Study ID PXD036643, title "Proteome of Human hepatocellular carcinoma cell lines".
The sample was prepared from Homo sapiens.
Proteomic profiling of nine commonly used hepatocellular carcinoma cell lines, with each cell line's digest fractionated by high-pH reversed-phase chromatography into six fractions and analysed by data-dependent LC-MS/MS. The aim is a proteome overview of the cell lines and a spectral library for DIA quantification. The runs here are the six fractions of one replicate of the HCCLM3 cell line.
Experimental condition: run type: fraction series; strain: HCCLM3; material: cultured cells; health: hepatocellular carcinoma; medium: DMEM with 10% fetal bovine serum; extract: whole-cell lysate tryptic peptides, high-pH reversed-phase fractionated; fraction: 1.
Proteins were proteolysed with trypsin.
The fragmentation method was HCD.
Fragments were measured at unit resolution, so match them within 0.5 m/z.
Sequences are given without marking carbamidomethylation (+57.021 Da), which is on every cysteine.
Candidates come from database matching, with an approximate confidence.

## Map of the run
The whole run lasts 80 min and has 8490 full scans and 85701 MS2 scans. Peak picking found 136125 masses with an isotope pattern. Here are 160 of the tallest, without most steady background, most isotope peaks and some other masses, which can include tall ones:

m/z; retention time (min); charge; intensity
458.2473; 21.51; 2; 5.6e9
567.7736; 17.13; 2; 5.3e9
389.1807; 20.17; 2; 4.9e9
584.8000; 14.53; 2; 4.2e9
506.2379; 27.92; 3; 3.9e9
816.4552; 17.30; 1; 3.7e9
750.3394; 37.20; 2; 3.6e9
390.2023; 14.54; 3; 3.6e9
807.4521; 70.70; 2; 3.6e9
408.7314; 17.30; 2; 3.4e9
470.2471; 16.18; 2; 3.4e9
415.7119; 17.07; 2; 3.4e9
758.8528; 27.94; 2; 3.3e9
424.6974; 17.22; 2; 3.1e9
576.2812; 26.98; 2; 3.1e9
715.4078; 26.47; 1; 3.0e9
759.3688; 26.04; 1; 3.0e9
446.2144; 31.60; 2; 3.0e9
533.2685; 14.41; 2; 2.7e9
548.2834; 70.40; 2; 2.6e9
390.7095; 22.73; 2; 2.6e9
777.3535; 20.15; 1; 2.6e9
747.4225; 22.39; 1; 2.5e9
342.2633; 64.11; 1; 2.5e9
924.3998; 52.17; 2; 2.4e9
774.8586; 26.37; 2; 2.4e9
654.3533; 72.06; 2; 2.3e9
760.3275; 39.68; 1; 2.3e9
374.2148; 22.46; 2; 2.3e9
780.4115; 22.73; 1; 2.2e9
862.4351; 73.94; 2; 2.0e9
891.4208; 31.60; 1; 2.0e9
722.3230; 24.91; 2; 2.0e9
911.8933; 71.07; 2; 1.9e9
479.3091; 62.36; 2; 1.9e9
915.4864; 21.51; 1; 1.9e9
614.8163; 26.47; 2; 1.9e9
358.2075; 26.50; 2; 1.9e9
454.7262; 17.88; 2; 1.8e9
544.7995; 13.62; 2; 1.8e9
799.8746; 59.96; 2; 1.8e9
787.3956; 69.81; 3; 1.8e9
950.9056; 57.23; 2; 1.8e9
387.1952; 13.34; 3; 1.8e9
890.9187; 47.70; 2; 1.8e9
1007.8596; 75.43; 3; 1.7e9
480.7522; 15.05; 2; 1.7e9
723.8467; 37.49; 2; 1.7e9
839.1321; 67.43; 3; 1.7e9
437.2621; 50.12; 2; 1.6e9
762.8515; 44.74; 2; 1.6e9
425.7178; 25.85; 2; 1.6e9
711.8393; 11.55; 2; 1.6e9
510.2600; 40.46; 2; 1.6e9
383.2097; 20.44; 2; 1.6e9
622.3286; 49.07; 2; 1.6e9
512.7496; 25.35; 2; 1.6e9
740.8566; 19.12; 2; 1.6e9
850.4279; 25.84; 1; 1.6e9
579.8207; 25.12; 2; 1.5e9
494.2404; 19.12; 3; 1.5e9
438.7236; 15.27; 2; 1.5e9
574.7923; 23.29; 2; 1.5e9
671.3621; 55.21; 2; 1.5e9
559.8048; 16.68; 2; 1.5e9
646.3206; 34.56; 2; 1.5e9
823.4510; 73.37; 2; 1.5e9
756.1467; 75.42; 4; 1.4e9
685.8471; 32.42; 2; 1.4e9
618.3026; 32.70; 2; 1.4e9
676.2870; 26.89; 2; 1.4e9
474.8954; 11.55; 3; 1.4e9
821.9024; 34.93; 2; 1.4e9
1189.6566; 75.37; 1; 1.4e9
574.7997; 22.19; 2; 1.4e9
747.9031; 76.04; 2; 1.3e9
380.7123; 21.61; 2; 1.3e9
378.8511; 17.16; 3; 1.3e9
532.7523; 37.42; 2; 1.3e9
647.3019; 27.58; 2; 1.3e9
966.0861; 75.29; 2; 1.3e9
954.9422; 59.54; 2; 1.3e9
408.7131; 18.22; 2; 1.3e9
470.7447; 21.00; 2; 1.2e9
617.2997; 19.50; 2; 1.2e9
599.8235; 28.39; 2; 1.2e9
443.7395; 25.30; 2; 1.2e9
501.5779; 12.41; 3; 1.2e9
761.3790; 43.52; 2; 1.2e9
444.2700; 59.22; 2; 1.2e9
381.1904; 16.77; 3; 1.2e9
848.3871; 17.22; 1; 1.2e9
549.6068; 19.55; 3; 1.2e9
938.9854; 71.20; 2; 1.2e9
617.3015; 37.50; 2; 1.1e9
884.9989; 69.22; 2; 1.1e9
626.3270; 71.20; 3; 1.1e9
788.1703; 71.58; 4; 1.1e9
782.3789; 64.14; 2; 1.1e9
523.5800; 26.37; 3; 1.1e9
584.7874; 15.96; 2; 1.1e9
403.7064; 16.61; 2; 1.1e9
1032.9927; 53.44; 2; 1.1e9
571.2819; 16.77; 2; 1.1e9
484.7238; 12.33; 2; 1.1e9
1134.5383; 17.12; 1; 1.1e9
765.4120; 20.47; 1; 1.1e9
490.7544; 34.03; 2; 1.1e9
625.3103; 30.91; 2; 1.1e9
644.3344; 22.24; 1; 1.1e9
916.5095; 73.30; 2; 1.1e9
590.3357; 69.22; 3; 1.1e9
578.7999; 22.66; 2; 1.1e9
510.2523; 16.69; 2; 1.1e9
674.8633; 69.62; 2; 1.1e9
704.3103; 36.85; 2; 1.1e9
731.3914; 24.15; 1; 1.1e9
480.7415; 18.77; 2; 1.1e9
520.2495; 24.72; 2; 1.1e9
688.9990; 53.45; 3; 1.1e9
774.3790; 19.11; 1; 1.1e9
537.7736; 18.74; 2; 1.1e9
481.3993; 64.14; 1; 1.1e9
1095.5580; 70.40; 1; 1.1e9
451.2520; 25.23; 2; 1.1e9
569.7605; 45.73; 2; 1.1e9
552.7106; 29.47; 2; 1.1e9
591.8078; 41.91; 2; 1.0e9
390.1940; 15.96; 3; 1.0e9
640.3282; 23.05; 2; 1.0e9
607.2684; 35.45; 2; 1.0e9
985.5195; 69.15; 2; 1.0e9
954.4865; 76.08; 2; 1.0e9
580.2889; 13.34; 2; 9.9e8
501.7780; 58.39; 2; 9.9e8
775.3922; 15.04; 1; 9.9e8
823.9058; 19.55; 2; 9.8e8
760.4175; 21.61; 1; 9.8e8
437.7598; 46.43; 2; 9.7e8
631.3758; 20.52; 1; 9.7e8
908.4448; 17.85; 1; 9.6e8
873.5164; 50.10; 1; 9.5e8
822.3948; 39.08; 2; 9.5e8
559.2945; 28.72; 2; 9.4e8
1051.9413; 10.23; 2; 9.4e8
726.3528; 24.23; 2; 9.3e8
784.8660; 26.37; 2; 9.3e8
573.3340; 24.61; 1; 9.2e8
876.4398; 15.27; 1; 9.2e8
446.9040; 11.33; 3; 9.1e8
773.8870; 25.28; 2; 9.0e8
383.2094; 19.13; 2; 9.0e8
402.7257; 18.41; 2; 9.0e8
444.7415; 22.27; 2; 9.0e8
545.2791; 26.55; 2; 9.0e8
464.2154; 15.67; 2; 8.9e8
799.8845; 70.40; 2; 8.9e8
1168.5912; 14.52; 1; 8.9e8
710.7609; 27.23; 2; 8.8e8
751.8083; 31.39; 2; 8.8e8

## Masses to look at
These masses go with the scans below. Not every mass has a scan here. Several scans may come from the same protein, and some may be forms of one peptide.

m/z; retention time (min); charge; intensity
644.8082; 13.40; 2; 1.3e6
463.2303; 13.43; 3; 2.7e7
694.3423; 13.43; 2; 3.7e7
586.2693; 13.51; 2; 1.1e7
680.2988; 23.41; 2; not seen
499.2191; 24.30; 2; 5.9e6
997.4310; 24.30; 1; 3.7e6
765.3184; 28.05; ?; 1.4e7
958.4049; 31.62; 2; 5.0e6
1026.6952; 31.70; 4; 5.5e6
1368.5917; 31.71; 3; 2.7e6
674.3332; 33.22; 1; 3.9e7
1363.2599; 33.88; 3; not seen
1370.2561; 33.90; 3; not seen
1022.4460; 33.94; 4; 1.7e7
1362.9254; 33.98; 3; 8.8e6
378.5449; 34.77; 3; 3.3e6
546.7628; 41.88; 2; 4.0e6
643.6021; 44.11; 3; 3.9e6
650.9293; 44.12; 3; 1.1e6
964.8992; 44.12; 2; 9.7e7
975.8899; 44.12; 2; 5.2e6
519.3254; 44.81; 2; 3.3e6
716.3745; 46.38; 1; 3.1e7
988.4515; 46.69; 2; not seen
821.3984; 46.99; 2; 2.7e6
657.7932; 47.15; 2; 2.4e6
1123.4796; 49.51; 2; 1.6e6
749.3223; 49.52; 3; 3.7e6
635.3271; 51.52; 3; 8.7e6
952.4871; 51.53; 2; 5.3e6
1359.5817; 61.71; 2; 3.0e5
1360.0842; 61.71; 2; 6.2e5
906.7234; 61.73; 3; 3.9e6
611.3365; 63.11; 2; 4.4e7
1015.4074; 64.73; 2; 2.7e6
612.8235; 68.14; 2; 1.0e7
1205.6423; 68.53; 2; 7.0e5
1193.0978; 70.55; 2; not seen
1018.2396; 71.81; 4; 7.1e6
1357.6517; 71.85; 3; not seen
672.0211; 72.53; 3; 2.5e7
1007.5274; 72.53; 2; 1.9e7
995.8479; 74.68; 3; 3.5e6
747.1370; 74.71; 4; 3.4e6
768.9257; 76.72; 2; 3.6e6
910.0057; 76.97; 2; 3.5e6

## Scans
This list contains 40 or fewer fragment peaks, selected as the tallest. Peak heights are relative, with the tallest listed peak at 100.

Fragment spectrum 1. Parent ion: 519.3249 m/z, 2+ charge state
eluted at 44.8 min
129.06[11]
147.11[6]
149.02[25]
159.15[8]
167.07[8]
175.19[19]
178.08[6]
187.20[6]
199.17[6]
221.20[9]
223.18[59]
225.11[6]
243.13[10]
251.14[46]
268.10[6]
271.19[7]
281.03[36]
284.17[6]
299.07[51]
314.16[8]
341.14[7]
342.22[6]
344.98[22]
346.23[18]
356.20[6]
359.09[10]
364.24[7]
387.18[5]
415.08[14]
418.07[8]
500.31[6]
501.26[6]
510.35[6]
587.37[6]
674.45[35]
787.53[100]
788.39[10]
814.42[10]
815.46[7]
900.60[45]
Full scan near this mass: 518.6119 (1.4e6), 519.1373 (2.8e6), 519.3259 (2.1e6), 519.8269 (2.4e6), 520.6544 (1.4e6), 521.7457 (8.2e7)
Assignment: HLISSVLLR
Assignment confidence: secure
Close rivals: nothing close
Source protein: tRNA (32-2'-O)-methyltransferase regulator THADA (THADA, Q6YHU6)
Identified fragments: y1 (175.19) | a2 (223.18) | b2 (251.14) | y2-NH3 (271.19) | b3 (364.24) | y4 (500.31) | y5 (587.37) | y6 (674.45) | y7 (787.53) | y7 isotope (788.39) | y8 (900.60)

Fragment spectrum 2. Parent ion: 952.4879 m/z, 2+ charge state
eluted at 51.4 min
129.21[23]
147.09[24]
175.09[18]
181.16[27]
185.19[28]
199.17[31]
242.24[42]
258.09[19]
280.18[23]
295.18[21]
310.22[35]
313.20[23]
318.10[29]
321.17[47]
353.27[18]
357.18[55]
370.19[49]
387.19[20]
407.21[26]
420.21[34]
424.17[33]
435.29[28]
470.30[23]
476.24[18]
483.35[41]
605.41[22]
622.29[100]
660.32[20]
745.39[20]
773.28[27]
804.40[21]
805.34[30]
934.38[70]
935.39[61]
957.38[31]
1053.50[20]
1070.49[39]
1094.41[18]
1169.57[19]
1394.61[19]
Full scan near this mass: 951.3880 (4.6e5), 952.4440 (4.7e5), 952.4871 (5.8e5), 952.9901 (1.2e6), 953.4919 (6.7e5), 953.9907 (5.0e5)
Assignment: VLPTVHYNMGGIPTNYK
Assignment confidence: probable
Close rivals: nothing close
Source protein: Succinate dehydrogenase [ubiquinone] flavoprotein subunit, mitochondrial (SDHA, P31040)
Identified fragments: y1 (147.09) | a2 (185.19) | b3 or y2 (310.22) | y3-NH3 (407.21) | y3 (424.17) | y5 (622.29) | y10 or b10-H2O (1094.41) | b11 (1169.57) | y12 (1394.61)

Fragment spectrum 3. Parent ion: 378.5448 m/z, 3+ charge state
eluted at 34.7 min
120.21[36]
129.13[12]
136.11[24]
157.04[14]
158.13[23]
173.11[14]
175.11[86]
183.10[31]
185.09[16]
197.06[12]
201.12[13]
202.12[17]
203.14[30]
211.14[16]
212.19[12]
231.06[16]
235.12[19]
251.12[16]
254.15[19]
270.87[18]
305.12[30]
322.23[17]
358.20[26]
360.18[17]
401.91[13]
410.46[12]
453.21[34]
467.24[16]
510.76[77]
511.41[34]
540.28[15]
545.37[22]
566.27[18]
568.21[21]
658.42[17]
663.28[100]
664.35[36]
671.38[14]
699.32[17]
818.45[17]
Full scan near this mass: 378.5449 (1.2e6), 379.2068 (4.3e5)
Assignment: LSNRPIMFR
Assignment confidence: secure
Close rivals: nothing close
Source protein: Ras GTPase-activating protein-binding protein 1 (G3BP1, Q13283)
Identified fragments: F immonium (120.21) | y1-H2O (157.04) | a2 (173.11) | y1 (175.11) | b2-H2O (183.10) | b2 (201.12) | y2-NH3 (305.12) | y2 (322.23) | y6++ (410.46) | y3 (453.21) | y7++ (467.24) | y8++ (510.76) | y4 (566.27) | b5 (568.21) | y5 (663.28) | y5 isotope (664.35)

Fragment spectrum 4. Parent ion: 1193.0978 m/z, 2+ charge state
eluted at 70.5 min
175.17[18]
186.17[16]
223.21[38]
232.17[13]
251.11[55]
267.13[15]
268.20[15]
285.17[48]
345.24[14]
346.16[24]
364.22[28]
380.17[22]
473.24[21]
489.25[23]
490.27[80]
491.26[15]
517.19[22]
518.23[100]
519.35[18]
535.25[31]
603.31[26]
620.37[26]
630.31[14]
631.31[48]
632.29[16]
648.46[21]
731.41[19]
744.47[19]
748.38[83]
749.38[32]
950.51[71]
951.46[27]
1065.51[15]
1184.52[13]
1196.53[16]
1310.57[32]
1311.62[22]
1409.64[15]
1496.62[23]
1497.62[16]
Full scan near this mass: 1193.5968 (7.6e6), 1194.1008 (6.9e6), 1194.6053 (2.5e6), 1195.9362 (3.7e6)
Assignment: QGVLHLLQSVNMDSDQFQLGR
Assignment confidence: secure
Close rivals: nothing close
Source protein: Unconventional myosin-Ie (MYO1E, Q12965)
Identified fragments: y1 (175.17) | b2 (186.17) | y2 (232.17) | b3-H2O (267.13) | b3 (285.17) | y3 (345.24) | b4-H2O (380.17) | y4 (473.24) | b5-H2O (517.19) | b5-NH3 (518.23) | b5-NH3 isotope (519.35) | b5 (535.25) | y5-NH3 (603.31) | y5 (620.37) | b6-H2O (630.31) | b6-NH3 (631.31) | b6-NH3 isotope (632.29) | b6 (648.46) | y6-NH3 (731.41) | b7-NH3 (744.47) | y6 (748.38) | y6 isotope (749.38) | y8 (950.51) | y8 isotope (951.46) | y9 (1065.51) | y10 (1196.53) | y11 (1310.57) | y11 isotope (1311.62) | y12 (1409.64) | y13 (1496.62) | y13 isotope (1497.62)

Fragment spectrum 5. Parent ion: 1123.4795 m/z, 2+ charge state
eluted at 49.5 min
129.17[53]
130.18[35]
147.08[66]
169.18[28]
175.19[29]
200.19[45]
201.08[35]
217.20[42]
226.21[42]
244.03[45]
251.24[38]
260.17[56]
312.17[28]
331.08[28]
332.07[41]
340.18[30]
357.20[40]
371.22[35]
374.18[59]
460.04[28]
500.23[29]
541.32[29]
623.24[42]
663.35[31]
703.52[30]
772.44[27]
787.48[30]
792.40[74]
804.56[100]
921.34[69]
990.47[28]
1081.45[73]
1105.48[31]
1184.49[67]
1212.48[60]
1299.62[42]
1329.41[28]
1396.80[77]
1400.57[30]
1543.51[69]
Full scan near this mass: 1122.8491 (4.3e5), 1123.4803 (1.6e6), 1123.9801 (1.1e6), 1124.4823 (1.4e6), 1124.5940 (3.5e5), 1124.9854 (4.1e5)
Assignment: VDREYEECMSEDLSENIK
Assignment confidence: secure
Close rivals: nothing close
Source protein: Kinetochore protein NDC80 homolog (NDC80, O14777)
Identified fragments: y1-H2O (129.17) | y1 (147.08) | y2 (260.17) | y3-NH3 (357.20) | b3 (371.22) | y3 (374.18) | b4 (500.23) | b5 (663.35) | y6 (703.52) | b12++ (772.44) | b6 (792.40) | b7 (921.34) | b8 (1081.45) | b9 (1212.48) | b10 (1299.62) | b12 (1543.51)

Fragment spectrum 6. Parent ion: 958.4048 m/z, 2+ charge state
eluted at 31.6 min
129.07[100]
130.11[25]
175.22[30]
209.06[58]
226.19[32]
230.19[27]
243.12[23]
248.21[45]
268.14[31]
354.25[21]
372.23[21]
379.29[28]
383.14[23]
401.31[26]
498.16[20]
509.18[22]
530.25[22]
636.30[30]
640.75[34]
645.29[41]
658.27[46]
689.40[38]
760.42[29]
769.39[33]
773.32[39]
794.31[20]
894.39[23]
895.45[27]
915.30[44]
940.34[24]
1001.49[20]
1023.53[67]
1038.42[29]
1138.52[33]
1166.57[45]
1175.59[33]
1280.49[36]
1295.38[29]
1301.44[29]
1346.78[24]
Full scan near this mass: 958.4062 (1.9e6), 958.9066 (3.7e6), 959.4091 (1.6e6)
Assignment: NKEDQYDHLDAADMTK plus a sodium ion in place of a proton (+21.982 Da), site not determined
Assignment confidence: probable
Close rivals: nothing close
Source protein: Heat shock 70 kDa protein 4 (HSPA4, P34932)
Identified fragments: y1-H2O (129.07) | b2-NH3 (226.19) | y2-H2O (230.19) | b2 (243.12) | y2 (248.21) | b3-H2O (354.25) | b3 (372.23) | y3 (379.29) | y6 (636.30) | b10++ (640.75) | b6-H2O (760.42) | b13++ (769.39) | y7 (773.32) | y9 (1023.53) | y10 (1138.52) | b10 (1280.49) | y11 (1301.44)

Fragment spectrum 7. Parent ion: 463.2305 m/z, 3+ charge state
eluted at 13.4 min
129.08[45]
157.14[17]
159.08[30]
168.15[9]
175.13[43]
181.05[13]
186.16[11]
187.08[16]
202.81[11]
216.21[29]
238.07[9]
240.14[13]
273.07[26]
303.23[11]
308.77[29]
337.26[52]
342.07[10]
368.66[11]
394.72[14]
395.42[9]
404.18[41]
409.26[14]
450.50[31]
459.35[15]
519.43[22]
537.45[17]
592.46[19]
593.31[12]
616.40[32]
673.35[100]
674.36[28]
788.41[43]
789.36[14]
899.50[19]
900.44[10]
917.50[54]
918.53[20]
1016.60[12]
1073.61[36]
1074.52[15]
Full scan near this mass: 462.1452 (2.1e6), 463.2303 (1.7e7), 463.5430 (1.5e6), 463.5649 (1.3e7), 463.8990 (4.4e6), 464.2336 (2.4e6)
Assignment: VSQGVEDGPDTKR
Assignment confidence: secure
Close rivals: nothing close
Source protein: SUMO-activating enzyme subunit 1 (SAE1, Q9UBE0)
Identified fragments: y1-H2O (157.14) | a2 (159.08) | y1 (175.13) | b2 (187.08) | y3++ (202.81) | y2 (303.23) | y5++ (308.77) | y6++ (337.26) | y7++ (394.72) | y3 (404.18) | y8++ (459.35) | y4 (519.43) | y10++ (537.45) | y11-H2O++ (592.46) | y5 (616.40) | y6 (673.35) | y6 isotope (674.36) | y7 (788.41) | y7 isotope (789.36) | y8 (917.50) | y8 isotope (918.53) | y9 (1016.60) | y10 (1073.61) | y10 isotope (1074.52)

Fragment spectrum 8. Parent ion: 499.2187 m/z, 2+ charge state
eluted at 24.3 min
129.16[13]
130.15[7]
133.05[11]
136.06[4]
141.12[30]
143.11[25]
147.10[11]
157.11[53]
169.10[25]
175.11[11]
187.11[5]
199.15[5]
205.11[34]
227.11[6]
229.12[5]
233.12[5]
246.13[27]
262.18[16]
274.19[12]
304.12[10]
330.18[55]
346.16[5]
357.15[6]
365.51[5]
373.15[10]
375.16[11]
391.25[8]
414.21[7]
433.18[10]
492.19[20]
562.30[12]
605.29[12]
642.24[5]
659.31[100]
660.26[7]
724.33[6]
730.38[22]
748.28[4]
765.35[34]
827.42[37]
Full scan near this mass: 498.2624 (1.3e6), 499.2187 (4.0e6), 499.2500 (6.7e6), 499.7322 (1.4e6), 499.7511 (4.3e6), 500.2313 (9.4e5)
Assignment: TMCLTEDK
Assignment confidence: secure
Close rivals: nothing close
Source protein: Zinc finger C3HC-type protein 1 (ZC3HC1, Q86WB0)
Identified fragments: y1-H2O (129.16) | y1 (147.10) | a2 (205.11) | b2 (233.12) | y2 (262.18) | y3-H2O (373.15) | b3-H2O (375.16) | y3 (391.25) | y4 (492.19) | y5 (605.29) | y6-NH3 (748.28) | y6 (765.35)

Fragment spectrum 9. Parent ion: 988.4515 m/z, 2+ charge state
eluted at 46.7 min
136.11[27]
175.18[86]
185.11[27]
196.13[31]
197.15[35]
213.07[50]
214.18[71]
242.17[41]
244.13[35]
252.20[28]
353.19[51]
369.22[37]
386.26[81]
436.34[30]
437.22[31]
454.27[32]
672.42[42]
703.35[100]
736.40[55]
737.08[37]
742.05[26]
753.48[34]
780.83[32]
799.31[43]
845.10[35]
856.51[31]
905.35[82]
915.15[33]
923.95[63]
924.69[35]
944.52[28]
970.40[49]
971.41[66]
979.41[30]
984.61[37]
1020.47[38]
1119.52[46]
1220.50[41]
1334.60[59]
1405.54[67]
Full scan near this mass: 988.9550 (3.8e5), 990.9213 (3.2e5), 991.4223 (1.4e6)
Assignment: QLETVANTVDSDMGEPNR
Assignment confidence: secure
Close rivals: nothing close
Source protein: tRNA (32-2'-O)-methyltransferase regulator THADA (THADA, Q6YHU6)
Identified fragments: y2-H2O++ (136.11) | y1 (175.18) | a2 (214.18) | b2 (242.17) | b3-H2O (353.19) | y3 (386.26) | b4-H2O (454.27) | y6 (703.35) | y8 (905.35) | y17++ (924.69) | parent-H2O++ (979.41) | y9 (1020.47) | y10 (1119.52) | y11 (1220.50) | y12 (1334.60) | y13 (1405.54)

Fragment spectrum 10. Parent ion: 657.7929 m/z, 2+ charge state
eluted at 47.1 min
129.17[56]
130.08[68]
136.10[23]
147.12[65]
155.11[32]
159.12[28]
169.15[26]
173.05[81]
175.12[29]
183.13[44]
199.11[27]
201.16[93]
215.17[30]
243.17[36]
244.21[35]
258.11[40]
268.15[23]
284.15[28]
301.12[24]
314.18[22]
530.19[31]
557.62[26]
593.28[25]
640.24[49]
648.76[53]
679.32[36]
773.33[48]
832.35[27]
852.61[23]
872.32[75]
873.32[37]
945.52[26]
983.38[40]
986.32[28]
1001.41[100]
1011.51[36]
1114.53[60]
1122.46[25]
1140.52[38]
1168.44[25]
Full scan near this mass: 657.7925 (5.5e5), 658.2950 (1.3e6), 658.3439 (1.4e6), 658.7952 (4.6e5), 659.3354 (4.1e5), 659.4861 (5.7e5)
Assignment: EALEVDWSSEK with a sodium ion in place of a proton (+21.982 Da) (unlocalised)
Assignment confidence: probable
Close rivals: nothing close
Source protein: SUMO-activating enzyme subunit 1 (SAE1, Q9UBE0)
Identified fragments: y1-H2O (129.17) | y1 (147.12) | W immonium (159.12) | a2 (173.05) | b2-H2O (183.13) | b2 (201.16) | b3 (314.18) | y9++ (557.62) | y10++ (593.28) | parent-H2O++ (648.76) | b6 (679.32) | y6 (773.33) | y7 (872.32) | y7 isotope (873.32) | y8 (1001.41) | y9 (1114.53) | b10 (1168.44)

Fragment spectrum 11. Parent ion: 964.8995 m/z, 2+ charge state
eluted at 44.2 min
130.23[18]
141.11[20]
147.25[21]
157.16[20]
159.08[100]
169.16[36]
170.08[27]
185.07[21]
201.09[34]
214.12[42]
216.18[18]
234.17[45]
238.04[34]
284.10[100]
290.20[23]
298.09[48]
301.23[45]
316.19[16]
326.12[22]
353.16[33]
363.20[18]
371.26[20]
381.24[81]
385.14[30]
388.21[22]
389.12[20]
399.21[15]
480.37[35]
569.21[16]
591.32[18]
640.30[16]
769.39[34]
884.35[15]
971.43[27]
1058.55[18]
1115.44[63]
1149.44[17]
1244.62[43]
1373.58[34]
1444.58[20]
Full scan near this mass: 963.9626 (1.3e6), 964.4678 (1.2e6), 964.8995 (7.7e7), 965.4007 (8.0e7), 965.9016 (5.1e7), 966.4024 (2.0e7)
Assignment: WNSPAEEGSSDCEVFSK
Assignment confidence: secure
Close rivals: nothing close
Source protein: Heat shock 70 kDa protein 4 (HSPA4, P34932)
Identified fragments: y1 (147.25) | y2-H2O (216.18) | y2 (234.17) | b2-NH3 (284.10) | b2 (301.23) | y3-H2O (363.20) | b3-NH3 (371.26) | y3 (381.24) | b3 (388.21) | y4 (480.37) | y5-H2O (591.32) | y6 (769.39) | y7 (884.35) | y8 (971.43) | y9 (1058.55) | y10 (1115.44) | y11 (1244.62) | y12 (1373.58) | y13 (1444.58)

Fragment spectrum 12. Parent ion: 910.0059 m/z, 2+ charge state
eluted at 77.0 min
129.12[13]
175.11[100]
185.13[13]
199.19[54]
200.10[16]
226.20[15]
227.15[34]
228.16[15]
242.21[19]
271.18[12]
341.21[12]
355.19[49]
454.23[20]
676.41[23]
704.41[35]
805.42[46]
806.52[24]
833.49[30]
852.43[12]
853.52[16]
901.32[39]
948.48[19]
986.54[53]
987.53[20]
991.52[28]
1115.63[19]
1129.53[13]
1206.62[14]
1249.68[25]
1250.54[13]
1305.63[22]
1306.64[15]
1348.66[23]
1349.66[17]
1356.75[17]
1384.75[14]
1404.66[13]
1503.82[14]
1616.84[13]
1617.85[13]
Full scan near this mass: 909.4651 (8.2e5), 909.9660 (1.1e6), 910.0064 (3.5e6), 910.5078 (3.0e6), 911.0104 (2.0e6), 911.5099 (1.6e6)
Assignment: LLQVVEEPQALAAFLR plus a sodium ion in place of a proton (+21.982 Da), site not determined
Assignment confidence: probable
Close rivals: nothing close
Source protein: Glutamate-rich WD repeat-containing protein 1 (GRWD1, Q9BQ67)
Identified fragments: y1 (175.11) | a2 (199.19) | b2 (227.15) | y2-NH3 (271.18) | b3 (355.19) | b4 (454.23) | a6 (676.41) | b6 (704.41) | a7 (805.42) | b7 (833.49) | y15++ (853.52) | parent-H2O++ (901.32) | y9 (986.54) | y9 isotope (987.53) | y10 (1115.63) | b10 (1129.53) | y11-NH3 (1249.68) | y11-NH3 isotope (1250.54) | y12-NH3 (1348.66) | y12-NH3 isotope (1349.66) | a13 (1356.75) | b13 (1384.75) | a14 (1503.82) | a15 (1616.84)

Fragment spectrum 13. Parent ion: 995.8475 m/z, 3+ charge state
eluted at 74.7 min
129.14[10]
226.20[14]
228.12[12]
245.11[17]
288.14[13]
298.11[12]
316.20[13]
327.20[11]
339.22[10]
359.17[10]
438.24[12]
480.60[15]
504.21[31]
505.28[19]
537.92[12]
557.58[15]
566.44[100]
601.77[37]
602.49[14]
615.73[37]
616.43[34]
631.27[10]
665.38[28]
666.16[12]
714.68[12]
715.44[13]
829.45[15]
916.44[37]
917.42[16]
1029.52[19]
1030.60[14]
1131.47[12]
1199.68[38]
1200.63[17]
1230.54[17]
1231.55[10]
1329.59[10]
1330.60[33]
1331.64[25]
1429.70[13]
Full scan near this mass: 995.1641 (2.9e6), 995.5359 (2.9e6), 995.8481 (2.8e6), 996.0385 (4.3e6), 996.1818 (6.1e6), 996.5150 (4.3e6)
Assignment: HVDAHATLNDGVVVQVMGLLSNNNQALR
Assignment confidence: secure
Close rivals: nothing close
Source protein: Ras GTPase-activating protein-binding protein 1 (G3BP1, Q13283)
Identified fragments: y2 (288.14) | b6++ (316.20) | y3 (359.17) | b10++ (537.92) | b11++ (566.44) | b12++ or b18+++ (615.73) | b6 (631.27) | b13++ (665.38) | y7 (829.45) | y8 (916.44) | y8 isotope (917.42) | y9 (1029.52) | y9 isotope (1030.60) | b11 (1131.47) | y11 (1199.68) | y11 isotope (1200.63) | b12 (1230.54) | b12 isotope (1231.55) | b13 (1329.59) | y12 (1330.60) | y12 isotope (1331.64) | y13 (1429.70)

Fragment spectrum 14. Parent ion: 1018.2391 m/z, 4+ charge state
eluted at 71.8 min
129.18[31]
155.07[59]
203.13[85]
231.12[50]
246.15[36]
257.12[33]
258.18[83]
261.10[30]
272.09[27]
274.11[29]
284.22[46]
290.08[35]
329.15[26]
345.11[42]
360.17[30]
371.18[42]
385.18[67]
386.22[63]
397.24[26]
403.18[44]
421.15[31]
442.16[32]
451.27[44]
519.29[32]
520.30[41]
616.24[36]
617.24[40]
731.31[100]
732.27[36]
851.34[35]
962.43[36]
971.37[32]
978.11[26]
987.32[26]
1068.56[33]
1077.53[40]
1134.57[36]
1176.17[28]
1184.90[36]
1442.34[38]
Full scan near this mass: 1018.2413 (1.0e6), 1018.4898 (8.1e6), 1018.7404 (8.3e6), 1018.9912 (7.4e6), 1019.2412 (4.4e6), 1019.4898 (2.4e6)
Assignment: VMECLASGILLPGGPGLHDPCERDPTDALSYMTIQQK
Assignment confidence: probable
Close rivals: nothing close
Source protein: Spermatid perinuclear RNA-binding protein (STRBP, Q96SI9)
Identified fragments: y1-H2O (129.18) | a2 (203.13) | b2 (231.12) | y2-H2O (257.12) | b3 (360.17) | y3-H2O (385.18) | y3 (403.18) | b4 (520.30) | y5 (617.24) | b28+++ (987.32) | y19++ (1134.57) | y26++ (1442.34)

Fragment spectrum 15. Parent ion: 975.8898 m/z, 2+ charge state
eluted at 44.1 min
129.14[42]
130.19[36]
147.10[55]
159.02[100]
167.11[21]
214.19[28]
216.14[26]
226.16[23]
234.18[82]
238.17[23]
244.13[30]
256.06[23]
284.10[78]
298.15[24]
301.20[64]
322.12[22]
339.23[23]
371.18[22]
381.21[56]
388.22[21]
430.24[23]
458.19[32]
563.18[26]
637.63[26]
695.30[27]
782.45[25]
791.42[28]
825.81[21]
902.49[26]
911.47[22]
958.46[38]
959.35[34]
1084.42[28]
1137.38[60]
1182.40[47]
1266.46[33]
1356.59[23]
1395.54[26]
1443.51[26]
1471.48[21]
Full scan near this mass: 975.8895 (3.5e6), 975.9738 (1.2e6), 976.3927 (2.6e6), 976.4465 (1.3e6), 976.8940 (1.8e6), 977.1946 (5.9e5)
Against scan 11, this peptide measures about 21.98 Da heavier. Shared peaks include that scan's b2, b3, y1, y2 and y3. Shifted by that mass: scan 11's y6 to 791.42, y10 to 1137.38, y11 to 1266.46, y12 to 1395.54.
Assignment: WNSPAEEGSSDCEVFSK and a sodium ion in place of a proton (+21.982 Da), position not fixed by the fragments
Assignment confidence: probable
Close rivals: nothing close
Source protein: Heat shock 70 kDa protein 4 (HSPA4, P34932)
Identified fragments: y1-H2O (129.14) | y1 (147.10) | y2-H2O (216.14) | y2 (234.18) | b2-NH3 (284.10) | b2 (301.20) | b3-NH3 (371.18) | y3 (381.21) | b3 (388.22) | y14++ (782.45) | y6 (791.42) | y15++ (825.81) | b9 (958.46) | y10 (1137.38) | y11 (1266.46) | y12 (1395.54) | a13 (1443.51) | b13 (1471.48)

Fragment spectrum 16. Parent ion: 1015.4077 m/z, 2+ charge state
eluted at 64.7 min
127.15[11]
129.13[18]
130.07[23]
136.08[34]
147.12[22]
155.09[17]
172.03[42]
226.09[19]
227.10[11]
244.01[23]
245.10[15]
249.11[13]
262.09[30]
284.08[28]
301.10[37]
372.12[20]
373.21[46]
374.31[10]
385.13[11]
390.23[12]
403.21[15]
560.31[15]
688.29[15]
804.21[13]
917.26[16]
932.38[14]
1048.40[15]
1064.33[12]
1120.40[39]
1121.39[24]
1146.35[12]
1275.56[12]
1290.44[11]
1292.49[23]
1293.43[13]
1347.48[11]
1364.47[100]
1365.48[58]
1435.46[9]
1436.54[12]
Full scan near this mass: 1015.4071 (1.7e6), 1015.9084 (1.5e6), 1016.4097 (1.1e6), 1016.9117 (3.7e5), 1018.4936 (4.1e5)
Assignment: GNEFFCEVDEDYIQDK + a sodium ion in place of a proton (+21.982 Da) (site open)
Assignment confidence: probable
Close rivals: nothing close
Source protein: Casein kinase II subunit beta (CSNK2B, P67870)
Identified fragments: y1-H2O (129.13) | y1-NH3 (130.07) | Y immonium (136.08) | y1 (147.12) | b2-NH3 (155.09) | b2 (172.03) | y2 (262.09) | b3-NH3 (284.08) | b3 (301.10) | y3-H2O (372.12) | y3-NH3 (373.21) | y3-NH3 isotope (374.31) | y3 (390.23) | y7 (932.38) | y9 (1146.35) | y10 (1275.56) | b11-NH3 (1347.48) | b11 (1364.47) | b11 isotope (1365.48) | y11 (1435.46)

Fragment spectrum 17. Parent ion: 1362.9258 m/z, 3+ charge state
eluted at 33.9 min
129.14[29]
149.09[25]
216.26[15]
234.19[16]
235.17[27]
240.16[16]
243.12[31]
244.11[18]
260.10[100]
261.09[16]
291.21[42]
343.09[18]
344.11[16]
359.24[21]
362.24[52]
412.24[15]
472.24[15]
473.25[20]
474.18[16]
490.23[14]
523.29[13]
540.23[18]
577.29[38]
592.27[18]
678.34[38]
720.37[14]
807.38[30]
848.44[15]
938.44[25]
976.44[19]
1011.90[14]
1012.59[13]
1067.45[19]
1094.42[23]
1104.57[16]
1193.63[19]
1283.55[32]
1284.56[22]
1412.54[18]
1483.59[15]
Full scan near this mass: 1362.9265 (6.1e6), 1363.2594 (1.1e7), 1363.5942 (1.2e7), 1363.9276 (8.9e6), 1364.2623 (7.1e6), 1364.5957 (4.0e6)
Assignment: MQVDQEEPHVEEQQQQTPAENKAESEEMETSQAGSK
Assignment confidence: secure
Close rivals: nothing close
Source protein: Heat shock 70 kDa protein 4 (HSPA4, P34932)
Identified fragments: y1-H2O (129.14) | y2 (234.19) | b2-NH3 (243.12) | b2 (260.10) | y3 (291.21) | b3 (359.24) | y4 (362.24) | y5-H2O (472.24) | y5-NH3 (473.25) | y5 (490.23) | y6 (577.29) | y7 (678.34) | y8 (807.38) | y9 (938.44) | y19++ (1011.90) | y10 (1067.45) | b9 (1094.42) | b10 (1193.63) | y12 (1283.55) | y12 isotope (1284.56) | y13 (1412.54) | y14 (1483.59)

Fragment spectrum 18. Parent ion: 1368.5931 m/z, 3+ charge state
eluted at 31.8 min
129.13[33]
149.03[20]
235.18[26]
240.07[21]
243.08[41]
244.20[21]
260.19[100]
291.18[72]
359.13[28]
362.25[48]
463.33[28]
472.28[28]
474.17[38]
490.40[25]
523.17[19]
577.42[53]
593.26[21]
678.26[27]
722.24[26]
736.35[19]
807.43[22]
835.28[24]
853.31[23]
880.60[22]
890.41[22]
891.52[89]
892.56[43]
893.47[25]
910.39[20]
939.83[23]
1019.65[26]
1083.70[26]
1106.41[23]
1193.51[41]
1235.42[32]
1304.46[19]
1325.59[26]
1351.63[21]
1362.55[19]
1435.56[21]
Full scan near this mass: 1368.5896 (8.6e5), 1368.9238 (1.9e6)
Assignment: MQVDQEEPHVEEQQQQTPAENKAESEEM[Oxidation]ETSQAGSK isolated at M+1
Assignment confidence: probable
Close rivals: nothing close
Source protein: Heat shock 70 kDa protein 4 (HSPA4, P34932)
Identified fragments: y1-H2O (129.13) | b2-NH3 (243.08) | b2 (260.19) | y3 (291.18) | b3 (359.13) | y4 (362.25) | y5-H2O (472.28) | b4 (474.17) | y5 (490.40) | y6 (577.42) | y7 (678.26) | y8 (807.43) | y10 (1083.70) | b10 (1193.51) | b11-H2O (1304.46) | parent-H2O+++ (1362.55)

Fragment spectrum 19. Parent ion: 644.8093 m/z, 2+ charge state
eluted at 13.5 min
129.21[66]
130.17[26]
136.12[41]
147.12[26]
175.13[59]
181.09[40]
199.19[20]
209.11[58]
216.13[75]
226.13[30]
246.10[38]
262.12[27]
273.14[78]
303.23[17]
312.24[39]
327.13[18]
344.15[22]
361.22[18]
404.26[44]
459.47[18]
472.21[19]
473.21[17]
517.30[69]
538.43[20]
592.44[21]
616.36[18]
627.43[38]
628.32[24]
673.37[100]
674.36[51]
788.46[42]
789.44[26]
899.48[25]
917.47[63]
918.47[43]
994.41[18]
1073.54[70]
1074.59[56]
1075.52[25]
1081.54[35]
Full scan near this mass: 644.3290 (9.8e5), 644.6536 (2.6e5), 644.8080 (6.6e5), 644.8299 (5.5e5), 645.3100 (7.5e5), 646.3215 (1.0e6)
Compared with scan 7, this peptide measures about 99.07 Da lighter. The two peak together, so the shorter may have broken off the longer in the ion source. The peaks in common include that scan's y2, y3, y5, y6, y7, y8, y8++ and y10.
Assignment: SQGVEDGPDTKR
Assignment confidence: secure
Close rivals: nothing close
Source protein: SUMO-activating enzyme subunit 1 (SAE1, Q9UBE0)
Identified fragments: y1 (175.13) | b2-NH3 (199.19) | b2 (216.13) | b3 (273.14) | y2 (303.23) | a4 (344.15) | y3 (404.26) | y8++ (459.47) | y11-H2O++ (592.44) | y5 (616.36) | y6 (673.37) | y6 isotope (674.36) | y7 (788.46) | y7 isotope (789.44) | y8-H2O (899.48) | y8 (917.47) | y8 isotope (918.47) | y10 (1073.54) | y10 isotope (1074.59)

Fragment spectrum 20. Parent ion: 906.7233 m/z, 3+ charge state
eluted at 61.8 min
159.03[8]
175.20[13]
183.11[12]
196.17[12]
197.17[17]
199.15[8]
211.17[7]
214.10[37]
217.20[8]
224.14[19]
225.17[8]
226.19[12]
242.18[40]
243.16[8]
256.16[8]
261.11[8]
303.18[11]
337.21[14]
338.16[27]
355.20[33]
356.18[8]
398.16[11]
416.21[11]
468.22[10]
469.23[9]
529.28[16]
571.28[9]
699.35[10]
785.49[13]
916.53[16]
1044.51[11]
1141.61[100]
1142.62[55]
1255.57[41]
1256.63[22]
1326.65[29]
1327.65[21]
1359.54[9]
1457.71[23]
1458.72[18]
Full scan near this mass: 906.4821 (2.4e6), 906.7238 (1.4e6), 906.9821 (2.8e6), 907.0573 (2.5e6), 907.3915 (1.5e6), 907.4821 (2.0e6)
Assignment: ESSPLFDDGQPWGEETEDGIMHNK
Assignment confidence: probable
Close rivals: nothing close
Source protein: Kinetochore protein NDC80 homolog (NDC80, O14777)
Identified fragments: W immonium (159.03) | b2-H2O (199.15) | b2 (217.20) | y4-H2O++ (256.16) | y2 (261.11) | y3 (398.16) | y4 (529.28) | y6 (699.35) | y9 (1044.51) | y12 or b12 (1359.54)

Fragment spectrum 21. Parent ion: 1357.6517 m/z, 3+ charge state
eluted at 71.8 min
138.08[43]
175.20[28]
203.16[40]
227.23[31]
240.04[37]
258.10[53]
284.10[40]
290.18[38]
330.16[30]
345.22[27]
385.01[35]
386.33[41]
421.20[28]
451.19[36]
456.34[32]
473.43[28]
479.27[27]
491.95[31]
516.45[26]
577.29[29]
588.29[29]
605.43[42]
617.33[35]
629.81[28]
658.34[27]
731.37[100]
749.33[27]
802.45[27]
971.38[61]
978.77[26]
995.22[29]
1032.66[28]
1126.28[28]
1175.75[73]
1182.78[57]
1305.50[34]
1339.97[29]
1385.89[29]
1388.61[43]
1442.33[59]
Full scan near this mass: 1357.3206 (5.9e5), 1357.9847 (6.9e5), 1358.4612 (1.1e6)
Assignment: VMECLASGILLPGGPGLHDPCERDPTDALSYMTIQQK isolated at M+1
Assignment confidence: uncertain
Close rivals: PSCAFGPNTIHRVGTVAEAVACIQGWEENAWRFSPR, outside chance
Source protein: Spermatid perinuclear RNA-binding protein (STRBP, Q96SI9), if the peptide is right
Identified fragments for the leading candidate: y2++ (138.08) | a2 (203.16) | y7++ (456.34) | y4 (516.45) | y5 (617.33) | y20+++ (802.45) | y10 (1182.78) | y26++ (1442.33)

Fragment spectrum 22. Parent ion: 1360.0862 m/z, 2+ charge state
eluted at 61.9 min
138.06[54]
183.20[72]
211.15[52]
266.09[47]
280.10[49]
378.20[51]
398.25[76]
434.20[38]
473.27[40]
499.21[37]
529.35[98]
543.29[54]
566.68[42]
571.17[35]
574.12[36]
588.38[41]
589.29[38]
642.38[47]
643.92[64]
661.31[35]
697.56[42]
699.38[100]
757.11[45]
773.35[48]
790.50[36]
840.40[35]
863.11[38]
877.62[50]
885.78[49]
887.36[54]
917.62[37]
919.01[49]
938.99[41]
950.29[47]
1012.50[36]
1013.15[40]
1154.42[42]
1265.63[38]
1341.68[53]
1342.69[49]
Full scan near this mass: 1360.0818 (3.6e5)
Assignment: ESSPLFDDGQPWGEETEDGIMHNK isolated at M+1
Assignment confidence: favoured
Close rivals: nothing close
Source protein: Kinetochore protein NDC80 homolog (NDC80, O14777), if the peptide is right
Identified fragments: y3 (398.25) | y4 (529.35) | y5 (642.38) | b6 (661.31) | y6 (699.38) | y13++ (773.35)

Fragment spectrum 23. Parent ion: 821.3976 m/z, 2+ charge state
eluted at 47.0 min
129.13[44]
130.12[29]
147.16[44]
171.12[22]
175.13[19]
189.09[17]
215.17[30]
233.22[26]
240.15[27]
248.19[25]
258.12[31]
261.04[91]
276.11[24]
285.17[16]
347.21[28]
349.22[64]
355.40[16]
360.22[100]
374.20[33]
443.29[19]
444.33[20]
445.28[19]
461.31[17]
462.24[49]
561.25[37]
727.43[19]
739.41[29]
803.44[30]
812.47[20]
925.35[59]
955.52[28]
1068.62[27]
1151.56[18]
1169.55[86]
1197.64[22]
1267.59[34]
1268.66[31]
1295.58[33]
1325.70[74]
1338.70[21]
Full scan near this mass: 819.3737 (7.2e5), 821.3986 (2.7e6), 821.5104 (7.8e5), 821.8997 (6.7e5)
Assignment: STQGVTLTDLQEAEK plus a sodium ion in place of a proton (+21.982 Da), site not determined
Assignment confidence: probable
Close rivals: nothing close
Source protein: Protein phosphatase 1 regulatory subunit 12A (PPP1R12A, O14974)
Identified fragments: y1-H2O (129.13) | y1 (147.16) | b2-H2O (171.12) | b2 (189.09) | y2-H2O (258.12) | y2 (276.11) | y3 (347.21) | b4 (374.20) | y13++ (727.43) | parent-H2O++ (812.47) | b9 (925.35) | y8 (955.52) | y9 (1068.62) | y10-H2O (1151.56) | y10 (1169.55) | y11 (1268.66) | b12 (1295.58) | y12 (1325.70) | a13 (1338.70)

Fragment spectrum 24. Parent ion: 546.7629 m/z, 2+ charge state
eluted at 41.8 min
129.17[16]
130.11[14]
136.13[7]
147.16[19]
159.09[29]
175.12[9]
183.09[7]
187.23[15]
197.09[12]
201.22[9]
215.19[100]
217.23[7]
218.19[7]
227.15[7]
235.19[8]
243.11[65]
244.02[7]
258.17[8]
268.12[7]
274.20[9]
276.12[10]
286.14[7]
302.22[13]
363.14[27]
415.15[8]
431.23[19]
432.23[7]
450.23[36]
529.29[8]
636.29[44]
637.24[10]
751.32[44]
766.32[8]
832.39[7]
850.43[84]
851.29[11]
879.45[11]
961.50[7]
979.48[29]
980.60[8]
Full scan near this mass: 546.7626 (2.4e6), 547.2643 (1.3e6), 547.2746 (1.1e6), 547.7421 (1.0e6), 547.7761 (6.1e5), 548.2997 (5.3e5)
Assignment: LEVDWSSEK
Assignment confidence: secure
Close rivals: nothing close
Source protein: SUMO-activating enzyme subunit 1 (SAE1, Q9UBE0)
Identified fragments: y1-H2O (129.17) | y1 (147.16) | W immonium (159.09) | a2 (215.19) | b2 (243.11) | y2-H2O (258.17) | y2 (276.12) | y3 (363.14) | y4 (450.23) | y5 (636.29) | y5 isotope (637.24) | y6 (751.32) | y7-H2O (832.39) | y7 (850.43) | y7 isotope (851.29) | y8-H2O (961.50) | y8 (979.48) | y8 isotope (980.60)

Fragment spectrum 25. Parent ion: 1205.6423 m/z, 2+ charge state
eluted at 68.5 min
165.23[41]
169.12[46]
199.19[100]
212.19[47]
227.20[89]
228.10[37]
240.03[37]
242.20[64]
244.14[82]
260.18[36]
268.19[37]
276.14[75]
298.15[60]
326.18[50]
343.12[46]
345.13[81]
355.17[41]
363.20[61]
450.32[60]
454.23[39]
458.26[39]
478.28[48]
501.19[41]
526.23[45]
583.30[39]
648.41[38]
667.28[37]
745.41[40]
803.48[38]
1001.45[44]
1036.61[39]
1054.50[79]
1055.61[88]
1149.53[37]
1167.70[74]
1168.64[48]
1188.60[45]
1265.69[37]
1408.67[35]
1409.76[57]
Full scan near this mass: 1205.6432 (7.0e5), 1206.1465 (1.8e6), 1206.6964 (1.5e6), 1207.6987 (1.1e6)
Assignment: FQSLCHLDLQLPSLRPEDLK isolated at M+1
Assignment confidence: probable
Close rivals: nothing close
Source protein: Zinc finger C3HC-type protein 1 (ZC3HC1, Q86WB0)
Identified fragments: y2-H2O (242.20) | y2 (260.18) | b2 (276.14) | b3-H2O (345.13) | b3 (363.20) | b4-H2O (458.26) | y11++ (648.41) | b8 (1001.45) | y9 (1054.50) | y10 (1167.70) | y10 isotope (1168.64) | y12 (1408.67)

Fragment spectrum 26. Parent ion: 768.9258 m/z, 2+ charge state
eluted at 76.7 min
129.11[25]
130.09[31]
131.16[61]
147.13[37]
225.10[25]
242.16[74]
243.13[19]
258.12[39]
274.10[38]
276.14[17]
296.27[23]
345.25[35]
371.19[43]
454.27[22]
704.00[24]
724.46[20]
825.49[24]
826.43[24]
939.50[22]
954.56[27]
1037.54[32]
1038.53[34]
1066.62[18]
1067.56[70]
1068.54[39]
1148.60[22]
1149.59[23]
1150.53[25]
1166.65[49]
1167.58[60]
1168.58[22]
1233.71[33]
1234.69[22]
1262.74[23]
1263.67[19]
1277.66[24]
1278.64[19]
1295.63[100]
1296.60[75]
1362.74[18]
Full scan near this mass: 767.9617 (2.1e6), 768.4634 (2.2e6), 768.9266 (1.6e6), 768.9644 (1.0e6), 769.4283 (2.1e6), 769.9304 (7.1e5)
Assignment: LQEVIETLLSLEK plus a sodium ion in place of a proton (+21.982 Da), site not determined
Assignment confidence: probable
Close rivals: nothing close
Source protein: 26S proteasome non-ATPase regulatory subunit 12 (PSMD12, O00232)
Identified fragments: y1-H2O (129.11) | y1-NH3 (130.09) | y1 (147.13) | b2-NH3 (225.10) | b2 (242.16) | b3 (371.19) | y6 (724.46) | y7 (825.49) | y8 (954.56) | y9 (1067.56) | y9 isotope (1068.54) | y10-H2O (1148.60) | y10-NH3 (1149.59) | y10 (1166.65) | y11-H2O (1277.66) | y11 (1295.63) | y11 isotope (1296.60) | a12 (1362.74)

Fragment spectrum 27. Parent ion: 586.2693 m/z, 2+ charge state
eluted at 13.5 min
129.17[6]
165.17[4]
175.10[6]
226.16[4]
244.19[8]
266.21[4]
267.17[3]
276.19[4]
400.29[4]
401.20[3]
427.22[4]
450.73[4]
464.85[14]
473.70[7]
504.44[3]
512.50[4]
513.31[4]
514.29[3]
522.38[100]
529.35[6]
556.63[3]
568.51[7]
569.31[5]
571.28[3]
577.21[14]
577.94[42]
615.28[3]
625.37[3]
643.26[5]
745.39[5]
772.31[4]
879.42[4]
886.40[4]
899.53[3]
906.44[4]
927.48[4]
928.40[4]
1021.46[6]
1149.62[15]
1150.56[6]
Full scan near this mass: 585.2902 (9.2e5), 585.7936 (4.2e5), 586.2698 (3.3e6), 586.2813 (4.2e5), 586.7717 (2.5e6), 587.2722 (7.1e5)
Assignment: FQESEERPK + a sodium ion in place of a proton (+21.982 Da) (site open)
Assignment confidence: probable
Close rivals: nothing close
Source protein: Heat shock 70 kDa protein 4 (HSPA4, P34932)
Identified fragments: y1-H2O (129.17) | y2-H2O (226.16) | y2 (244.19) | b2 (276.19) | y3 (400.29) | b3 (427.22) | b7++ (464.85) | y4 (529.35) | parent-H2O++ (577.21) | a5 (615.28) | b5-H2O (625.37) | b5 (643.26) | y6 (745.39) | b6 (772.31) | y7-NH3 (879.42) | b7 (928.40)

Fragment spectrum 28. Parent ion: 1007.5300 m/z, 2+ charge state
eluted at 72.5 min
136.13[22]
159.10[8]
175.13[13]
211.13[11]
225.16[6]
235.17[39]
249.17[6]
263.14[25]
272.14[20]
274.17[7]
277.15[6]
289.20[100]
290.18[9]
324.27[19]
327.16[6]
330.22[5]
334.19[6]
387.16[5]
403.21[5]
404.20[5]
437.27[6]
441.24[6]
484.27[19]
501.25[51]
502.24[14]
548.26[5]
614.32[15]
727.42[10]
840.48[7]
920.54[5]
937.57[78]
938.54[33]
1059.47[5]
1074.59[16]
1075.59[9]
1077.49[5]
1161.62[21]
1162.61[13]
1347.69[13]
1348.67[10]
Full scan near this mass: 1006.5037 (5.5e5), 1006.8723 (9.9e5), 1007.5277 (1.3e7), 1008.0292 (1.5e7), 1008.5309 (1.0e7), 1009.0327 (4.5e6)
Assignment: VYIGSFWSHPLLIPDNR
Assignment confidence: secure
Close rivals: nothing close
Source protein: EH domain-containing protein 1 (EHD1, Q9H4M9) (or a close relative)
Identified fragments: Y immonium (136.13) | W immonium (159.10) | y1 (175.13) | a2 (235.17) | b2 (263.14) | y2-NH3 (272.14) | y2 (289.20) | y3-NH3 (387.16) | y3 (404.20) | y4-NH3 (484.27) | y4 (501.25) | y5 (614.32) | y6 (727.42) | y7 (840.48) | y8-NH3 (920.54) | y8 (937.57) | y8 isotope (938.54) | b9-H2O (1059.47) | y9 (1074.59) | y9 isotope (1075.59) | b9 (1077.49) | y10 (1161.62) | y10 isotope (1162.61) | y11 (1347.69) | y11 isotope (1348.67)

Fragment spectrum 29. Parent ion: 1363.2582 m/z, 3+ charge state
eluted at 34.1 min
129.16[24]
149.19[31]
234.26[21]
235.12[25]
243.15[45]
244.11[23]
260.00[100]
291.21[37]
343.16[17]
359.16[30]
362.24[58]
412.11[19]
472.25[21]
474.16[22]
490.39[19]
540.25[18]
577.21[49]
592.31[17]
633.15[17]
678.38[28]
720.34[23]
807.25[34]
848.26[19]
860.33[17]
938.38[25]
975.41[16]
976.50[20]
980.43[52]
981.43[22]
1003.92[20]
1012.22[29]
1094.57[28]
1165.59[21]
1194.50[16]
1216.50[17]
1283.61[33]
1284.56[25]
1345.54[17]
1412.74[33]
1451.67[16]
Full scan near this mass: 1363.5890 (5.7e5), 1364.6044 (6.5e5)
Assignment: MQVDQEEPHVEEQQQQTPAENKAESEEMETSQAGSK isolated at M+1
Assignment confidence: uncertain
Close rivals: MQVDQEEPHVEEQQQQTPAEN[Deamidated]KAESEEMETSQAGSK, outside chance
Source protein: Heat shock 70 kDa protein 4 (HSPA4, P34932), if the peptide is right
Identified fragments for the leading candidate: y1-H2O (129.16) | y2 (234.26) | b2-NH3 (243.15) | b2 (260.00) | y3 (291.21) | b3 (359.16) | y4 (362.24) | y5-H2O (472.25) | b4 (474.16) | y5 (490.39) | y6 (577.21) | y7 (678.38) | y8 (807.25) | b7 (860.33) | y9 (938.38) | y19++ (1012.22) | b9 (1094.57) | a10 (1165.59) | y12 (1283.61) | y12 isotope (1284.56) | y13 (1412.74) | b12 (1451.67)

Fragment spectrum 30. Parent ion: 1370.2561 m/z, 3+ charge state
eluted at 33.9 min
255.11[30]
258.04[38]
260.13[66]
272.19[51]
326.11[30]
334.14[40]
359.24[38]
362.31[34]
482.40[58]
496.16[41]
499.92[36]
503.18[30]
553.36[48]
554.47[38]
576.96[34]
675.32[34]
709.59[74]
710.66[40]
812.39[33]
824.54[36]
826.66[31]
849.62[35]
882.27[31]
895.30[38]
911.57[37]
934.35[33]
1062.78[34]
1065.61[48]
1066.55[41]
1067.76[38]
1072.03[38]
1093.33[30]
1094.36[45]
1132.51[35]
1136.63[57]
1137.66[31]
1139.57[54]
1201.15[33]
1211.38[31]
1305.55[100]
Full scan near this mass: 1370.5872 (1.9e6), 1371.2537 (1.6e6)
Assignment: MQVDQEEPHVEEQQQQTPAENKAESEEMETSQAGSK with a sodium ion in place of a proton (+21.982 Da); the site is not settled
Assignment confidence: uncertain
Close rivals: nothing close
Source protein: Heat shock 70 kDa protein 4 (HSPA4, P34932), if the peptide is right
Identified fragments: b2 (260.13) | b3 (359.24) | y4 (362.31) | b9 (1094.36) | y12 (1305.55)

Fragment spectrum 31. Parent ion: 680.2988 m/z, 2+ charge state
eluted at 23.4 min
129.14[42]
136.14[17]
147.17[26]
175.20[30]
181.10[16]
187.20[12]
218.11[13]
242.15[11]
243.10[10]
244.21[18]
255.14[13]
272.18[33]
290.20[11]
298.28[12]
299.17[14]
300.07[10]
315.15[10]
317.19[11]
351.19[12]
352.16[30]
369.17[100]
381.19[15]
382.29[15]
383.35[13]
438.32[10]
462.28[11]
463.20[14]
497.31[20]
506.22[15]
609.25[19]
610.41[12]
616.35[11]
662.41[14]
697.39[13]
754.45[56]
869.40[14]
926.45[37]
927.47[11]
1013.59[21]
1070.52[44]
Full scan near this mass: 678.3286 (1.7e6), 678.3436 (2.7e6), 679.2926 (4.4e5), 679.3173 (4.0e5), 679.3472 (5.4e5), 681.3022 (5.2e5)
Assignment: ECGSGDGSLQPPR
Assignment confidence: secure
Close rivals: nothing close
Source protein: DNA-directed RNA polymerase, mitochondrial (POLRMT, O00411)
Identified fragments: y1 (175.20) | y2-NH3 (255.14) | y2 (272.18) | b2 (290.20) | y3-H2O (351.19) | y3-NH3 (352.16) | y3 (369.17) | a5 (463.20) | y4 (497.31) | y5 (610.41) | y6 (697.39) | y7 (754.45) | y8 (869.40) | y9 (926.45) | y9 isotope (927.47) | y10 (1013.59) | y11 (1070.52)

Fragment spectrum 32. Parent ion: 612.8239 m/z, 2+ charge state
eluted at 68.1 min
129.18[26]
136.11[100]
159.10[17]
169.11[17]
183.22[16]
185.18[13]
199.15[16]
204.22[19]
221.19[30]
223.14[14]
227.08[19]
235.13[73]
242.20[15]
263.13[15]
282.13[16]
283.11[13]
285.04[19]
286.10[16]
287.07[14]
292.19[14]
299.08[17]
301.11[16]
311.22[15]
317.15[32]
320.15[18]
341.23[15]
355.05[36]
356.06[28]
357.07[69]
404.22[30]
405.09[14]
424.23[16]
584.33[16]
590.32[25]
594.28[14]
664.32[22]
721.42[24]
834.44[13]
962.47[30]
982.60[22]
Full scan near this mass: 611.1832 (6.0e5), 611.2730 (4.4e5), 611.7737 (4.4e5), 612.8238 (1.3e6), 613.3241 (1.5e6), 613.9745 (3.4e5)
Assignment: VYGALMWSLGK
Assignment confidence: secure
Close rivals: nothing close
Source protein: EH domain-containing protein 1 (EHD1, Q9H4M9) (or a close relative)
Identified fragments: y1-H2O (129.18) | Y immonium (136.11) | W immonium (159.10) | y2 (204.22) | a2 (235.13) | b2 (263.13) | a3 (292.19) | y3 (317.15) | b3 (320.15) | y4 (404.22) | y5 (590.32) | y6 (721.42) | y7 (834.44) | y9 (962.47)

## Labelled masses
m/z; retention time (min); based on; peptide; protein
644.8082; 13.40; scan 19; SQGVEDGPDTKR; SAE1
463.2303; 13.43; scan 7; VSQGVEDGPDTKR; SAE1
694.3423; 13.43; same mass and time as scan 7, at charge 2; VSQGVEDGPDTKR; SAE1
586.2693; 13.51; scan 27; FQESEERPK + a sodium ion in place of a proton (+21.982 Da) (site open); HSPA4
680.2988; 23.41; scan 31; ECGSGDGSLQPPR; POLRMT
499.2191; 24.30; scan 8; TMCLTEDK; ZC3HC1
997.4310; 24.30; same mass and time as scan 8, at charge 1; TMCLTEDK; ZC3HC1
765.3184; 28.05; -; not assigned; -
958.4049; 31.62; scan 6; NKEDQYDHLDAADMTK plus a sodium ion in place of a proton (+21.982 Da), site not determined; HSPA4
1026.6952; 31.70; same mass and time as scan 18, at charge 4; MQVDQEEPHVEEQQQQTPAENKAESEEM[Oxidation]ETSQAGSK isolated at M+1; HSPA4
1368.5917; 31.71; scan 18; MQVDQEEPHVEEQQQQTPAENKAESEEM[Oxidation]ETSQAGSK isolated at M+1; HSPA4
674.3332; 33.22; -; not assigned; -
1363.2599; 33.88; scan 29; MQVDQEEPHVEEQQQQTPAENKAESEEMETSQAGSK isolated at M+1 (uncertain); HSPA4, if the peptide is right
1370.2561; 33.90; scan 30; MQVDQEEPHVEEQQQQTPAENKAESEEMETSQAGSK and a sodium ion in place of a proton (+21.982 Da), position not fixed by the fragments (only a guess); HSPA4, if the peptide is right
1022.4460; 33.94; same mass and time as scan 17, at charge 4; MQVDQEEPHVEEQQQQTPAENKAESEEMETSQAGSK; HSPA4
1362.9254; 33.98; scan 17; MQVDQEEPHVEEQQQQTPAENKAESEEMETSQAGSK; HSPA4
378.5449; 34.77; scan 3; LSNRPIMFR; G3BP1
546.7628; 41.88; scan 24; LEVDWSSEK; SAE1
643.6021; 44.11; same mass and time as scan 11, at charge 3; WNSPAEEGSSDCEVFSK; HSPA4
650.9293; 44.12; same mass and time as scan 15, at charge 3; WNSPAEEGSSDCEVFSK, carrying a sodium ion in place of a proton (+21.982 Da) at an undetermined site; HSPA4
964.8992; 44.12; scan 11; WNSPAEEGSSDCEVFSK; HSPA4
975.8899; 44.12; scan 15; WNSPAEEGSSDCEVFSK, carrying a sodium ion in place of a proton (+21.982 Da) at an undetermined site; HSPA4
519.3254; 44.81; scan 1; HLISSVLLR; THADA
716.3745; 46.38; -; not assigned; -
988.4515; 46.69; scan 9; QLETVANTVDSDMGEPNR; THADA
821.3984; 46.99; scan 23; STQGVTLTDLQEAEK and a sodium ion in place of a proton (+21.982 Da), position not fixed by the fragments; PPP1R12A
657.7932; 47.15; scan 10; EALEVDWSSEK, carrying a sodium ion in place of a proton (+21.982 Da) at an undetermined site; SAE1
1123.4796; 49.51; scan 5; VDREYEECMSEDLSENIK; NDC80
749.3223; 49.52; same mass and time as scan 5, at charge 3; VDREYEECMSEDLSENIK; NDC80
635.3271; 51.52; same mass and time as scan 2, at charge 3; VLPTVHYNMGGIPTNYK; SDHA
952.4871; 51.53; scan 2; VLPTVHYNMGGIPTNYK; SDHA
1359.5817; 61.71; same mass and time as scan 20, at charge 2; ESSPLFDDGQPWGEETEDGIMHNK; NDC80
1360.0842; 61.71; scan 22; ESSPLFDDGQPWGEETEDGIMHNK isolated at M+1 (uncertain); NDC80, if the peptide is right
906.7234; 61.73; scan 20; ESSPLFDDGQPWGEETEDGIMHNK; NDC80
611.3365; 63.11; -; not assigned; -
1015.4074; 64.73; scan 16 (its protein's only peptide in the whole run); GNEFFCEVDEDYIQDK and a sodium ion in place of a proton (+21.982 Da), position not fixed by the fragments; CSNK2B (rests on one peptide)
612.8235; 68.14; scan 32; VYGALMWSLGK; EHD1 (or a close relative)
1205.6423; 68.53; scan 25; FQSLCHLDLQLPSLRPEDLK isolated at M+1; ZC3HC1
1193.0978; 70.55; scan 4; QGVLHLLQSVNMDSDQFQLGR; MYO1E
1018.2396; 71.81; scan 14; VMECLASGILLPGGPGLHDPCERDPTDALSYMTIQQK; STRBP
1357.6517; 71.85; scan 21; VMECLASGILLPGGPGLHDPCERDPTDALSYMTIQQK isolated at M+1 (uncertain); STRBP, if the peptide is right
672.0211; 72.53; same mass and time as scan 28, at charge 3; VYIGSFWSHPLLIPDNR; EHD1 (or a close relative)
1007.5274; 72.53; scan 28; VYIGSFWSHPLLIPDNR; EHD1 (or a close relative)
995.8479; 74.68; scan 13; HVDAHATLNDGVVVQVMGLLSNNNQALR; G3BP1
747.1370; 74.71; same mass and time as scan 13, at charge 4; HVDAHATLNDGVVVQVMGLLSNNNQALR; G3BP1
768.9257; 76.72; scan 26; LQEVIETLLSLEK with a sodium ion in place of a proton (+21.982 Da); the site is not settled; PSMD12
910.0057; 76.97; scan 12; LLQVVEEPQALAAFLR plus a sodium ion in place of a proton (+21.982 Da), site not determined; GRWD1

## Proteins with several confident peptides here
- Scans 1 and 9: 2 peptides of tRNA (32-2'-O)-methyltransferase regulator THADA (THADA, Q6YHU6). These scans cover residues 271-279 and 1299-1316 of its 1953 residues.
- Scans 3 and 13: 2 peptides of Ras GTPase-activating protein-binding protein 1 (G3BP1, Q13283). These scans cover residues 79-106 and 395-403 of its 466 residues.
- Scans 5 and 20: 2 peptides of Kinetochore protein NDC80 homolog (NDC80, O14777). These scans cover residues 200-223 and 607-624 of its 642 residues. Scan 22 may belong here too.
- Scans 6, 11, 15, 17, 18 and 27: 4 peptides of Heat shock 70 kDa protein 4 (HSPA4, P34932). These scans cover residues 406-422, 522-557, 689-697 and 718-733 of its 840 residues. Scans 29 and 30 may belong here too.
- Scans 7, 10, 19 and 24: 4 peptides of SUMO-activating enzyme subunit 1 (SAE1, Q9UBE0). These scans cover residues 184-196 and 218-228 of its 346 residues.
- Scans 8 and 25: 2 peptides of Zinc finger C3HC-type protein 1 (ZC3HC1, Q86WB0). These scans cover residues 186-213 of its 502 residues.
- Scans 28 and 32: 2 peptides of EH domain-containing protein 1 (EHD1, Q9H4M9). These scans cover residues 232-242 and 252-268 of its 534 residues. Each could also come from a close relative.